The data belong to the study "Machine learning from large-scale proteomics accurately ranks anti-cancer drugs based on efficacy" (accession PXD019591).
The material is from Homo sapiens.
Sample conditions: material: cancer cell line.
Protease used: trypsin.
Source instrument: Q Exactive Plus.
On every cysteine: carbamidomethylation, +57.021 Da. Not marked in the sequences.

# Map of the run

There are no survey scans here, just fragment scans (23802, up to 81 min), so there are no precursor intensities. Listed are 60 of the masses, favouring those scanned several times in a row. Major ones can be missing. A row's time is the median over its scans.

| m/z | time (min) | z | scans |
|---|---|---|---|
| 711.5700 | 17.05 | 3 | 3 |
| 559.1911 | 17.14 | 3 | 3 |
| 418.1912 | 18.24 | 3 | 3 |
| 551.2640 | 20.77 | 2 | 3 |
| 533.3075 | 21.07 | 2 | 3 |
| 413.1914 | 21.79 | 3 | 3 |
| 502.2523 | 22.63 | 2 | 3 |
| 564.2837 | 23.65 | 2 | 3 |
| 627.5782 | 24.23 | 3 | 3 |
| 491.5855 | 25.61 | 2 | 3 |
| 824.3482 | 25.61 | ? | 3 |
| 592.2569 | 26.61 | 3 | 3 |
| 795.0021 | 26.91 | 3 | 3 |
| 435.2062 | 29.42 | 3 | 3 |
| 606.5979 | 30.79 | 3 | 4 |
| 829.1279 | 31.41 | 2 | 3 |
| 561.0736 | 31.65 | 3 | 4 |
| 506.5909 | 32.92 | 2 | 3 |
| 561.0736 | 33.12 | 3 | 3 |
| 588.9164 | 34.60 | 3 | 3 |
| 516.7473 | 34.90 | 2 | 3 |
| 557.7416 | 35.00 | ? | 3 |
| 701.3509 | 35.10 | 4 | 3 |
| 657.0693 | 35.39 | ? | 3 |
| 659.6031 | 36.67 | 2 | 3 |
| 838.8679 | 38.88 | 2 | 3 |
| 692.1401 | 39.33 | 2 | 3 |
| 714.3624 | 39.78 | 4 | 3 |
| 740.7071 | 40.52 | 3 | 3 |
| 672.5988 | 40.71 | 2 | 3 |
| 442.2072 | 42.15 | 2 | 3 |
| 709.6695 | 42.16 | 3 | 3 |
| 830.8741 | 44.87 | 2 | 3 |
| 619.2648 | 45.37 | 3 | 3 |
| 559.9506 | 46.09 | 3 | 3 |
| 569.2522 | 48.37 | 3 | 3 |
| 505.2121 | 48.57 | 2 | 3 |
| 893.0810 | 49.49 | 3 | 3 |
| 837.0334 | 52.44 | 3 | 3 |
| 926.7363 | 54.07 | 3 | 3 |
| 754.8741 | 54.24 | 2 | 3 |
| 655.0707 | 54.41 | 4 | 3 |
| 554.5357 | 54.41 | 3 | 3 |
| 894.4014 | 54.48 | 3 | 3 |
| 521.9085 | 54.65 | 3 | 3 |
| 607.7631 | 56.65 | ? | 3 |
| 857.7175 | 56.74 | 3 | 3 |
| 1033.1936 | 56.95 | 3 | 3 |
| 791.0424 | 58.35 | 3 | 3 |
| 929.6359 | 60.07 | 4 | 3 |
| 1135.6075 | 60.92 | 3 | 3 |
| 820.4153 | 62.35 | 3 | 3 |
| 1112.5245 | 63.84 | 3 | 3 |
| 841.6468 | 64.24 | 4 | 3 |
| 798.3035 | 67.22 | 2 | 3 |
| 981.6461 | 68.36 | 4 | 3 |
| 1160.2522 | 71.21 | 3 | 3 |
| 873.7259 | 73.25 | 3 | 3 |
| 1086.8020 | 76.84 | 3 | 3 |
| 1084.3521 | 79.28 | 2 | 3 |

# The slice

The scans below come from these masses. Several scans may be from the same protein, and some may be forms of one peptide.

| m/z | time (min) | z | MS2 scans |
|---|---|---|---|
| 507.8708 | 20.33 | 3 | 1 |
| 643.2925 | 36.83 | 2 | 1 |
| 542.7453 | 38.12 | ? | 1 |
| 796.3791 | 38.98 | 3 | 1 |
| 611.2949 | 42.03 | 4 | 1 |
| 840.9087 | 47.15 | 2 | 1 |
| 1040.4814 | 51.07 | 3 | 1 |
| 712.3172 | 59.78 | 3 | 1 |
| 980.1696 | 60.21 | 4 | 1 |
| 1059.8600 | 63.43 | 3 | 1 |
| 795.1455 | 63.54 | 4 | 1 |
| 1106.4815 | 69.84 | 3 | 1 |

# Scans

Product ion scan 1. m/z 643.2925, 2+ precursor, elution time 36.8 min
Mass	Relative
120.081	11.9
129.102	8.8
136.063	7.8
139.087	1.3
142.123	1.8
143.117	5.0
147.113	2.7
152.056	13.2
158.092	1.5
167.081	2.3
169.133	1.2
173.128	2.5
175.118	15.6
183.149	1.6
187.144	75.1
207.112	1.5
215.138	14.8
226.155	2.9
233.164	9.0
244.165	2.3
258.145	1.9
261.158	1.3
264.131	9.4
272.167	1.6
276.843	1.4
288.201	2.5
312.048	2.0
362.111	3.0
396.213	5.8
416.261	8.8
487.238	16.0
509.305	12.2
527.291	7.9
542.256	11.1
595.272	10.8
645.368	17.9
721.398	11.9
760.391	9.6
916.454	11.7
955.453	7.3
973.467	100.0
Call: TLGS[+79.9663]SDTQQLR - 0.75; or TLGSS[+79.9663]DTQQLR - 0.20
Same sequence; the site is what is uncertain.
From: BUD13 homolog (BUD13, Q9BRD0)
Fragment ions (top candidate): {"y1-NH3": 158.09, "y1": 175.12, "a2": 187.14, "b2": 215.14, "a3": 244.17, "y2": 288.20, "y3": 416.26, "y9-H3PO4++": 487.24, "y4-NH3": 527.29, "y5": 645.37, "y6": 760.39, "y8-H3PO4": 916.45, "y9-H3PO4": 973.47}

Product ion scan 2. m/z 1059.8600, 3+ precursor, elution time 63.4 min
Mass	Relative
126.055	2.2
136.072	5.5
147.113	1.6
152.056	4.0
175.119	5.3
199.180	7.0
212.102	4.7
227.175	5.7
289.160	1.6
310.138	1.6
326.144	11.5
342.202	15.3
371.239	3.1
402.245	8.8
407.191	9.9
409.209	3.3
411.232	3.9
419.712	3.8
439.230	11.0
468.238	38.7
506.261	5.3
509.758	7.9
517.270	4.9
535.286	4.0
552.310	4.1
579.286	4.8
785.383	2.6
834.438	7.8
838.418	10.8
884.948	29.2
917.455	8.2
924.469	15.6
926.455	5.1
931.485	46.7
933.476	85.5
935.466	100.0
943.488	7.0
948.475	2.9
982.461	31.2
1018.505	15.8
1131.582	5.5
Call: LLDYPNNLLSAPPPDVTQLT[+79.9663]PPSHDLNR - 0.90
From: Ankyrin repeat domain-containing protein 17 (ANKRD17, O75179)
Fragment ions: {"y1": 175.12, "a2": 199.18, "int(PN)": 212.10, "b2": 227.18, "y2": 289.16, "int(PPD)": 310.14, "int(PNN)": 326.14, "b3": 342.20, "y3": 402.25, "int(PPPD)": 407.19, "int(PPDV)": 409.21, "y7++": 419.71, "int(PNNL)": 439.23, "y8++": 468.24, "int(PPPDV)": 506.26, "y9-H3PO4++": 509.76, "y4": 517.27, "int(PNNLL)": 552.31, "y7": 838.42, "y16-H3PO4++": 884.95, "y8-H2O": 917.46, "b8-NH3": 926.46, "y17-H3PO4++": 933.48, "y8": 935.47, "b8": 943.49, "y17++": 982.46, "y9-H3PO4": 1018.51, "y10-H3PO4": 1131.58}

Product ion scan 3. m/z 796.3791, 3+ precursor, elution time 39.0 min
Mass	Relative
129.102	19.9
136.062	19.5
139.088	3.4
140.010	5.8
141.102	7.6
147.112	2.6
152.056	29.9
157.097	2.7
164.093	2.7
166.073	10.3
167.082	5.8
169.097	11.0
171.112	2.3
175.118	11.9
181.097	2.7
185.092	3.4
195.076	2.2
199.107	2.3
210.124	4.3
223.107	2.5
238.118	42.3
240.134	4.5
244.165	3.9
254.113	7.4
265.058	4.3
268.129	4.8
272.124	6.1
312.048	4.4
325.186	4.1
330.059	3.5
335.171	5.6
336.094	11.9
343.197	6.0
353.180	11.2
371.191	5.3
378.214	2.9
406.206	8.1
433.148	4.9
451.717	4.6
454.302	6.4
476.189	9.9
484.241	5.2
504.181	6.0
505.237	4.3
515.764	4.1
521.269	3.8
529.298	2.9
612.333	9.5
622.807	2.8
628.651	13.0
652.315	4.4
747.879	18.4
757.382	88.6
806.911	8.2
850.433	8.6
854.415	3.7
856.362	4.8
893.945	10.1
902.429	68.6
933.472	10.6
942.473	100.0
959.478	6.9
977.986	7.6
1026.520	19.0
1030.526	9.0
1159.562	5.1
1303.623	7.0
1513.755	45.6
Call: APS[+79.9663]PAPSSVPLGSEKPSNVSQDR - 0.99
From: Ankyrin repeat domain-containing protein 17 (ANKRD17, O75179)
Fragment ions: {"a2": 141.10, "int(PS-CO)": 157.10, "int(PS-H2O)": 167.08, "b2": 169.10, "int(LG)": 171.11, "y1": 175.12, "int(PS)": 185.09, "b3-H3PO4": 238.12, "int(PSS-H2O)": 254.11, "int(PS[+79.9663])": 265.06, "int(PSS)": 272.12, "b4-H3PO4": 335.17, "b3": 336.09, "int(PAPS)": 353.18, "int(PSSV)": 371.19, "b5-H3PO4": 406.21, "b4": 433.15, "y8++": 451.72, "a5": 476.19, "int(PLGSE)": 484.24, "b5": 504.18, "y4": 505.24, "y9++": 515.76, "int(PLGSEK)": 612.33, "y12++": 652.32, "y14++": 757.38, "y15++": 806.91, "y16++": 850.43, "b9-H2O": 856.36, "y17++": 893.95, "y8": 902.43, "y18-H2O++": 933.47, "y18++": 942.47, "y19++": 977.99, "y20++": 1026.52, "y9": 1030.53, "y10": 1159.56, "y12": 1303.62, "y14": 1513.76}

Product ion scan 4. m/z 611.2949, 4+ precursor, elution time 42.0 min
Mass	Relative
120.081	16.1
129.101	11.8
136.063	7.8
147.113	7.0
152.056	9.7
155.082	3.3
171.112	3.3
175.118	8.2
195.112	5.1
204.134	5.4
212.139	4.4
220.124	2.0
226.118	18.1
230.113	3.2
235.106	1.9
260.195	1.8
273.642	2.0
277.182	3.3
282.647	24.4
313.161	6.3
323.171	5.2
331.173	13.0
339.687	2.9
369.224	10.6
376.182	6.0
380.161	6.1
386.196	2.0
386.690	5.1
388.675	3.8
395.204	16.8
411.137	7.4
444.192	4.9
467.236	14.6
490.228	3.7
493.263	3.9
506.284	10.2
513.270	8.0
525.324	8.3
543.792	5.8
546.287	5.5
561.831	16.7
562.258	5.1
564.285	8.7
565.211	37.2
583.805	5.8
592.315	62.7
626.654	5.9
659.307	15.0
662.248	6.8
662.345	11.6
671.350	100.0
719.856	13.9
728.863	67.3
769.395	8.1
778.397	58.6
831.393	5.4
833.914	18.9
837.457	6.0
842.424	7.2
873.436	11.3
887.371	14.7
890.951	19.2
Call: SRS[+79.9663]PGPPQVDGTPTMSLERPPR - 0.75; or S[+79.9663]RSPGPPQVDGTPTMSLERPPR - 0.25
Same sequence; the site is what is uncertain.
From: Phosphoinositide 3-kinase adapter protein 1 (PIK3AP1, Q6ZUJ8)
Fragment ions (top candidate): {"int(PG)": 155.08, "y1": 175.12, "int(PP)": 195.11, "int(PQ)": 226.12, "b6-H3PO4++": 282.65, "b3-H3PO4": 313.16, "int(PPQ)": 323.17, "b7-H3PO4++": 331.17, "y3": 369.22, "b7++": 380.16, "b8-H3PO4++": 395.20, "b3": 411.14, "b8++": 444.19, "b5-H3PO4": 467.24, "y8++": 493.26, "y4": 525.32, "y9++": 543.79, "b6-H3PO4": 564.29, "b5": 565.21, "y10-NH3++": 583.81, "y10++": 592.32, "y17+++": 626.65, "int(PTMSLE)": 659.31, "y12-H2O++": 662.35, "y12++": 671.35, "y13-H2O++": 719.86, "y13++": 728.86, "y14-H2O++": 769.40, "y14++": 778.40, "y15-NH3++": 833.91, "y7-NH3": 837.46, "y15++": 842.42, "b8": 887.37, "y16++": 890.95}

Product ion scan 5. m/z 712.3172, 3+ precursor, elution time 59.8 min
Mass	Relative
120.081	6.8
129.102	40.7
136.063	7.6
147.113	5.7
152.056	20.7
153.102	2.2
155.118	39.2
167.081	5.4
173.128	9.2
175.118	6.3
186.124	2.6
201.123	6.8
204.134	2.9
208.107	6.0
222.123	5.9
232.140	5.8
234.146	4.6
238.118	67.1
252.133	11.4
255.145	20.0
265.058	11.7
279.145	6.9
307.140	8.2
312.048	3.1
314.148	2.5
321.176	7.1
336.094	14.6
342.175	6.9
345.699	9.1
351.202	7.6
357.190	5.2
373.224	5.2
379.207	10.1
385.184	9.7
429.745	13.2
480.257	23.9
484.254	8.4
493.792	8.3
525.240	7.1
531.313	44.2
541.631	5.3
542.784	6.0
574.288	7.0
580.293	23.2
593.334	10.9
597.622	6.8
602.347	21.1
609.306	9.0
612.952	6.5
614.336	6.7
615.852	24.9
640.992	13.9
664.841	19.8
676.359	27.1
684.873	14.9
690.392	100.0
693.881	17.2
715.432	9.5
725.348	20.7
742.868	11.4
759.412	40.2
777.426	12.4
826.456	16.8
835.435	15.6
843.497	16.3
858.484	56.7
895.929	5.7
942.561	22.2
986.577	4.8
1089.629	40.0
Call: ISS[+79.9663]GKSS[+79.9663]PFKVS[+79.9663]PLTFGR - 0.55; or ISS[+79.9663]GKS[+79.9663]SPFKVS[+79.9663]PLTFGR - 0.30; or IS[+79.9663]SGKSS[+79.9663]PFKVS[+79.9663]PLTFGR - 0.05
Same sequence; the site is what is uncertain.
From: Caveolae-associated protein 2 (CAVIN2, O95810)
Fragment ions (top candidate): {"immonium F": 120.08, "a2": 173.13, "y1": 175.12, "b2": 201.12, "y2": 232.14, "y6++": 345.70, "int(PFK)": 373.22, "y3": 379.21, "y8-H3PO4++": 429.75, "y4": 480.26, "y9-H3PO4++": 493.79, "y9++": 542.78, "y5": 593.33, "y11-H3PO4++": 615.85, "y11++": 664.84, "y6": 690.39, "y13-H3PO4++": 742.87, "y7-H3PO4": 759.41, "y15-H3PO4++": 835.44, "y8-H3PO4": 858.48, "y9-H3PO4": 986.58}

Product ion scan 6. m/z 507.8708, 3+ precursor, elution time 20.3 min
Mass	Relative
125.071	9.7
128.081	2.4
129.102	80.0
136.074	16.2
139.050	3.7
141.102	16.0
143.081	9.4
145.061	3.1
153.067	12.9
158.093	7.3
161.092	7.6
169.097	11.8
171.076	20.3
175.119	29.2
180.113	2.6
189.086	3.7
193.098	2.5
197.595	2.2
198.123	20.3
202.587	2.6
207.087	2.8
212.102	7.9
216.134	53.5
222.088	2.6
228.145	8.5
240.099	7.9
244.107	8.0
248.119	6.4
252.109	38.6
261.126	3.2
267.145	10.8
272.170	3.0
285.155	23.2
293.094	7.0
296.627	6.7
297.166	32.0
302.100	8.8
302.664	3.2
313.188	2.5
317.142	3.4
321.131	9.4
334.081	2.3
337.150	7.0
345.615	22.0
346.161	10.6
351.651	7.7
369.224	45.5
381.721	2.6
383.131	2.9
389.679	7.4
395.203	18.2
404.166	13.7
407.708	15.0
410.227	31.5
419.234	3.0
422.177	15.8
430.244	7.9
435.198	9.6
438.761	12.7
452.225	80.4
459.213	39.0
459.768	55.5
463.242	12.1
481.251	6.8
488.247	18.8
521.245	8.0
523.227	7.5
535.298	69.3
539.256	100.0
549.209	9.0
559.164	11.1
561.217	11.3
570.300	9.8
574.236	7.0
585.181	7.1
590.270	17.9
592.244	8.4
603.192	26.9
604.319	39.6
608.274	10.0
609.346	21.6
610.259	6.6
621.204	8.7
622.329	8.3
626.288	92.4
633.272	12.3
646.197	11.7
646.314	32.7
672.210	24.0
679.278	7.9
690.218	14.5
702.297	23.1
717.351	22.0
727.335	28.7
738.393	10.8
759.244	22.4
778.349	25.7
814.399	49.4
Call: HNS[+79.9663]TTSSTSSGGYR - 0.75; or HNST[+79.9663]TSSTSSGGYR - 0.15; or HNSTT[+79.9663]SSTSSGGYR - 0.05
Same sequence; the site is what is uncertain.
From: Abl interactor 1 (ABI1, Q8IZP0)
Fragment ions (top candidate): {"immonium Y": 136.07, "y1-NH3": 158.09, "y1": 175.12, "b2": 252.11, "y5-H2O++": 261.13, "b5-H2O++": 302.10, "b3-H3PO4": 321.13, "b6-H2O++": 345.62, "y3": 395.20, "b4-H3PO4": 422.18, "y4-NH3": 435.20, "y4": 452.23, "y5-H2O": 521.25, "b5-H3PO4": 523.23, "y5": 539.26, "b5-H2O": 603.19, "y6-H2O": 608.27, "b6-H3PO4": 610.26, "b5": 621.20, "y6": 626.29, "b6-H2O": 690.22, "y7": 727.34}

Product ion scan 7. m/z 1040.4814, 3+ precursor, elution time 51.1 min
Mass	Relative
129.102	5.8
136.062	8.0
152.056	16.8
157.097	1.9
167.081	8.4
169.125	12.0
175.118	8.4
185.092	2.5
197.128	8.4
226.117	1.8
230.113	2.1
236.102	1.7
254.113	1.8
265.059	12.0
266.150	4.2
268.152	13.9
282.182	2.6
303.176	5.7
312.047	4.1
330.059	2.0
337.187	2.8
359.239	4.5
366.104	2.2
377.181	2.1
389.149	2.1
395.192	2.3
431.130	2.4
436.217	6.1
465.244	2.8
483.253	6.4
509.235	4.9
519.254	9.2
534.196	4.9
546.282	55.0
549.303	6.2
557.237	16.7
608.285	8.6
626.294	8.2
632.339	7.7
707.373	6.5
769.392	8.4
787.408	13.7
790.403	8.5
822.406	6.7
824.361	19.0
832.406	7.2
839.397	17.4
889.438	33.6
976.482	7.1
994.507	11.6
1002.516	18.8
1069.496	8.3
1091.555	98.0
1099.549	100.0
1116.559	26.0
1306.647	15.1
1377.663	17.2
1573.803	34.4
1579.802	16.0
Call: QEKPSSPSPMPSSTPS[+79.9663]PSLNLGNTEEAIR selected as M+1 - 0.85; or something else - 0.15
From: Caveolae-associated protein 2 (CAVIN2, O95810)
Fragment ions: {"y1": 175.12, "b3-NH3++": 185.09, "a2": 230.11, "y3": 359.24, "int(TPS[+79.9663])": 366.10, "y8-H2O++": 436.22, "b4-H2O": 465.24, "b4": 483.25, "y13++": 707.37, "y15-H3PO4++": 790.40, "y7": 832.41, "y15++": 839.40, "y8": 889.44, "y19-H3PO4++": 976.48, "y9": 1002.52, "b10": 1069.50, "y10-NH3": 1099.55, "y10": 1116.56, "y15-H3PO4": 1579.80}

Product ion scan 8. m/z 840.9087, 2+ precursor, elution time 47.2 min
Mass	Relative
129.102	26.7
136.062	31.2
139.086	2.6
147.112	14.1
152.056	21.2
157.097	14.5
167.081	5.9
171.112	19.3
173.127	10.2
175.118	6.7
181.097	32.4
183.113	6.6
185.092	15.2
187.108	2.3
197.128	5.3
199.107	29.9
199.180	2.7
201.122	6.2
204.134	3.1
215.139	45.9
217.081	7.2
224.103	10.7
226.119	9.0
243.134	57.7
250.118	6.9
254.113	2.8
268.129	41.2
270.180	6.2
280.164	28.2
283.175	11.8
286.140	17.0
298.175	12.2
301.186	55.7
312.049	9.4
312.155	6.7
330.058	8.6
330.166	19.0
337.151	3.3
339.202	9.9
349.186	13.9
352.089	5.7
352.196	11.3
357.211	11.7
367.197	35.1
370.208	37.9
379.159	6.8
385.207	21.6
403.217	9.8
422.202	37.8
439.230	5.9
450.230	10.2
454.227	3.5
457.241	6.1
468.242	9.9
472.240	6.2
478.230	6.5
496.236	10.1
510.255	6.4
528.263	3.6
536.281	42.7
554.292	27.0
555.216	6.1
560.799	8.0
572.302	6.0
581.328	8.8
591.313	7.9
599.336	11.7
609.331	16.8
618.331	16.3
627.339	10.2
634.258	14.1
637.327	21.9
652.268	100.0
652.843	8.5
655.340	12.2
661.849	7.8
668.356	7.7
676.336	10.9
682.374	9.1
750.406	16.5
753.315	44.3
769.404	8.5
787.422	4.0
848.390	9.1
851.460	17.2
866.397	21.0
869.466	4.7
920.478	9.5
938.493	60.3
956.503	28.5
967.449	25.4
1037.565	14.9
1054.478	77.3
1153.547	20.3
Call: LESPTVSTLTPSS[+79.9663]PGK - 0.95
From: Pyrroline-5-carboxylate reductase 2 (PYCR2, Q96C36)
Fragment ions: {"y1-H2O": 129.10, "y1": 147.11, "int(SP-CO)": 157.10, "int(SP-H2O)": 167.08, "int(PT-CO)": 171.11, "int(TV-CO)": 173.13, "int(PT-H2O)": 181.10, "int(TV-H2O)": 183.11, "int(SP)": 185.09, "y2-NH3": 187.11, "int(PT)": 199.11, "int(TV)": 201.12, "y2": 204.13, "a2": 215.14, "int(ES)": 217.08, "b2": 243.13, "int(SPT-H2O)": 268.13, "int(PTV-H2O)": 280.16, "y3-H2O": 283.18, "int(SPT)": 286.14, "int(PTV)": 298.18, "y3": 301.19, "b3-H2O": 312.16, "b3": 330.17, "int(PSS[+79.9663])": 352.09, "y4-H3PO4": 370.21, "int(SPTV)": 385.21, "int(STLT)": 403.22, "y5-H3PO4": 457.24, "b5-H2O": 510.26, "b5": 528.26, "y6-H3PO4": 554.29, "y5": 555.22, "a6": 599.34, "b6": 627.34, "y6-H2O": 634.26, "y6": 652.27, "y7-H3PO4": 655.34, "y7": 753.32, "y8-H2O": 848.39, "y8": 866.40, "y9-H3PO4": 869.47, "y10-H3PO4": 956.50, "y9": 967.45, "y10": 1054.48, "y11": 1153.55}

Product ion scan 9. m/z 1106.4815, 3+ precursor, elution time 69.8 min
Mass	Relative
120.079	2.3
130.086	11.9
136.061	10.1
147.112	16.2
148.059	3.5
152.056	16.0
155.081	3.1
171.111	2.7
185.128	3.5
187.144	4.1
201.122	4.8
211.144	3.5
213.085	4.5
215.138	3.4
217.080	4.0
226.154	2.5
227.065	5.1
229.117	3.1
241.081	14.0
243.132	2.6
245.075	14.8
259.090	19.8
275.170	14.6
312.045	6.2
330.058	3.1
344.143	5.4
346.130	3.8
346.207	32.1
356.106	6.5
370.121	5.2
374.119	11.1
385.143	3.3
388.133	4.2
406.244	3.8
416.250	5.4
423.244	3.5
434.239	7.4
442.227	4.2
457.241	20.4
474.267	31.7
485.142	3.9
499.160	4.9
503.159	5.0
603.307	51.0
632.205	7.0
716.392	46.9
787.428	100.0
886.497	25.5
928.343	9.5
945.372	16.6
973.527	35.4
Call: GSNSGMDS[+79.9663]NIDLTIVEDEEEESVALEQAQK - 0.55; or GSNS[+79.9663]GMDSNIDLTIVEDEEEESVALEQAQK - 0.15; or GS[+79.9663]NSGMDSNIDLTIVEDEEEESVALEQAQK - 0.15; or GSNSGMDSNIDLT[+79.9663]IVEDEEEESVALEQAQK - 0.05
Same sequence; the site is what is uncertain.
From: Caveolae-associated protein 2 (CAVIN2, O95810)
Fragment ions (top candidate): {"y1-NH3": 130.09, "y1": 147.11, "int(VA)": 171.11, "int(AL)": 185.13, "int(LT-CO)": 187.14, "int(ID-CO)": 201.12, "int(LT)": 215.14, "int(ES)": 217.08, "int(ED-H2O)": 227.07, "int(ID)": 229.12, "int(EE-H2O)": 241.08, "int(LE)": 243.13, "int(ED)": 245.08, "int(EE)": 259.09, "y2": 275.17, "int(VED)": 344.14, "b4": 346.13, "y3": 346.21, "int(EDE-H2O)": 356.11, "int(EEE-H2O)": 370.12, "int(EDE)": 374.12, "b5-H2O": 385.14, "int(EEE)": 388.13, "int(ALEQ)": 442.23, "y4-NH3": 457.24, "y4": 474.27, "int(EDEE)": 503.16, "y5": 603.31, "y6": 716.39, "y7": 787.43, "y8": 886.50, "b10-H3PO4": 945.37, "y9": 973.53}

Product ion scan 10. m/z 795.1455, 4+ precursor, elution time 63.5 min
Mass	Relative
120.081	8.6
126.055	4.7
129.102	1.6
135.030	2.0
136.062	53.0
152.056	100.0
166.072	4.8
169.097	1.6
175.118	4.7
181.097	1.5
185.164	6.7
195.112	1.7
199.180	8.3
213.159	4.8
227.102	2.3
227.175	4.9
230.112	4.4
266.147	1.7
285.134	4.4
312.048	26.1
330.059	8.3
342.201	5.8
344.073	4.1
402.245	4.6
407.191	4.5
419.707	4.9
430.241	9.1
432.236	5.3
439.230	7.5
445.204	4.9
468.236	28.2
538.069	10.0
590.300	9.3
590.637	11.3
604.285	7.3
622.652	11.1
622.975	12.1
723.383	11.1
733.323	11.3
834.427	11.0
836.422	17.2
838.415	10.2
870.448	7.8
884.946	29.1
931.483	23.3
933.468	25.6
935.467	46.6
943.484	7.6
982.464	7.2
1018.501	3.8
Same neutral mass as scan 2, in a different charge state and at about the same time. Shared peaks include scan 2's b8, y1, y3, y7, y7++, y8, y8++ and y17++.
Call: LLDYPNNLLSAPPPDVTQLT[+79.9663]PPSHDLNR - 0.70; or LLDYPNNLLSAPPPDVT[+79.9663]QLTPPSHDLNR - 0.15
Same sequence; the site is what is uncertain.
From: Ankyrin repeat domain-containing protein 17 (ANKRD17, O75179)
Fragment ions (top candidate): {"y1": 175.12, "a2": 199.18, "b2": 227.18, "int(APP)": 266.15, "b3": 342.20, "y3": 402.25, "int(PPPD)": 407.19, "y7++": 419.71, "int(PNNL)": 439.23, "y8++": 468.24, "y15-H3PO4++": 836.42, "y7": 838.42, "y16-H3PO4++": 884.95, "y17-H3PO4++": 933.47, "y8": 935.47, "b8": 943.48, "y17++": 982.46, "y9-H3PO4": 1018.50}

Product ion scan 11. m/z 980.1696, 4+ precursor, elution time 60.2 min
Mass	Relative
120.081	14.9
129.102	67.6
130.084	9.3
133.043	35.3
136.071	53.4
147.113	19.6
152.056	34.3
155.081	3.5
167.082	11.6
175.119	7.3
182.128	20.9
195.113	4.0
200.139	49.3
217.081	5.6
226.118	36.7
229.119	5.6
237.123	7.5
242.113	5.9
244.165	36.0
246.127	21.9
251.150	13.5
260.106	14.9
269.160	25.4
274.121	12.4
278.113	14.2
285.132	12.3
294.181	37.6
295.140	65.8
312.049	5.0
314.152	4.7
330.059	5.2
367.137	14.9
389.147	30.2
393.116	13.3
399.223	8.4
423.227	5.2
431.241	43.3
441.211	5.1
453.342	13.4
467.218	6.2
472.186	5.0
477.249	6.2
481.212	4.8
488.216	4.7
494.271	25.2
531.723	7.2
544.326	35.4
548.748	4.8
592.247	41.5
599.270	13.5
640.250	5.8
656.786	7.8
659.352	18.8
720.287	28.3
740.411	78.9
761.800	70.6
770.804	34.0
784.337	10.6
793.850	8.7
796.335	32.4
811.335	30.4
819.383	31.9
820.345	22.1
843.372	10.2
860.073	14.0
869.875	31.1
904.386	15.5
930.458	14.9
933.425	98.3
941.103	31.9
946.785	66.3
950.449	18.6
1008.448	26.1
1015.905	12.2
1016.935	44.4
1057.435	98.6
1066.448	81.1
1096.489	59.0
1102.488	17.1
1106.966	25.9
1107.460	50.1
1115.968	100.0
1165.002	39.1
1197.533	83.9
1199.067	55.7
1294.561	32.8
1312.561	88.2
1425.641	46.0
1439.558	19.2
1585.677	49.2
Call: unassigned

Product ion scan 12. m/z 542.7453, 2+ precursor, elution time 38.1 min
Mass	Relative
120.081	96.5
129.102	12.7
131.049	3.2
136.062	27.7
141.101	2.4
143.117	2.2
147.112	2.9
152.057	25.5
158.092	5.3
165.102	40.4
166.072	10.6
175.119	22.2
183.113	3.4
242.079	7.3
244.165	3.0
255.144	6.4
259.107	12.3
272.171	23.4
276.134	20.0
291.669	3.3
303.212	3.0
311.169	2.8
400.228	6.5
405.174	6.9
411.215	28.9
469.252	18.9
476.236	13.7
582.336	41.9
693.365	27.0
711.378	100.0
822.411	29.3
Call: FQELS[+79.9663]QPR - 0.99
From: C-Jun-amino-terminal kinase-interacting protein 4 (SPAG9, O60271)
Fragment ions: {"immonium F": 120.08, "y1-NH3": 158.09, "y1": 175.12, "y2-NH3": 255.14, "b2-NH3": 259.11, "y2": 272.17, "b2": 276.13, "y5-H3PO4++": 291.67, "y3": 400.23, "b3": 405.17, "y4-H3PO4": 469.25, "y5-H3PO4": 582.34, "y6-H3PO4": 711.38}

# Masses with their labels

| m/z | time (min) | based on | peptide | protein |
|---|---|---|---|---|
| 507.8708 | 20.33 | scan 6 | HNS[+79.9663]TTSSTSSGGYR (site uncertain) | ABI1 |
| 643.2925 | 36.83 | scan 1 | TLGS[+79.9663]SDTQQLR (site uncertain) | BUD13 |
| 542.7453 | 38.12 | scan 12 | FQELS[+79.9663]QPR | SPAG9 |
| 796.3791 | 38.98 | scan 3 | APS[+79.9663]PAPSSVPLGSEKPSNVSQDR | ANKRD17 |
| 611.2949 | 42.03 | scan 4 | SRS[+79.9663]PGPPQVDGTPTMSLERPPR (site uncertain) | PIK3AP1 |
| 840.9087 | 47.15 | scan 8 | LESPTVSTLTPSS[+79.9663]PGK | PYCR2 |
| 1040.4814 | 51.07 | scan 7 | QEKPSSPSPMPSSTPS[+79.9663]PSLNLGNTEEAIR selected as M+1 | CAVIN2 |
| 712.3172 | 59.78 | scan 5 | ISS[+79.9663]GKSS[+79.9663]PFKVS[+79.9663]PLTFGR (site uncertain) | CAVIN2 |
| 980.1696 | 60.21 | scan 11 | unlabelled | - |
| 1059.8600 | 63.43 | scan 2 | LLDYPNNLLSAPPPDVTQLT[+79.9663]PPSHDLNR | ANKRD17 |
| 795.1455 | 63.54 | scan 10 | LLDYPNNLLSAPPPDVTQLT[+79.9663]PPSHDLNR (site uncertain) | ANKRD17 |
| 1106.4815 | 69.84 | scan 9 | GSNSGMDS[+79.9663]NIDLTIVEDEEEESVALEQAQK (site uncertain) | CAVIN2 |

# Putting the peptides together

- Scans 2, 3 and 10: 2 peptides of Ankyrin repeat domain-containing protein 17 (ANKRD17, O75179). These scans cover residues 716-743 and 2399-2421 of its 2603 residues.
- Scans 5, 7 and 9: 3 peptides of Caveolae-associated protein 2 (CAVIN2, O95810). These scans cover residues 20-48, 282-299 and 363-392 of its 425 residues.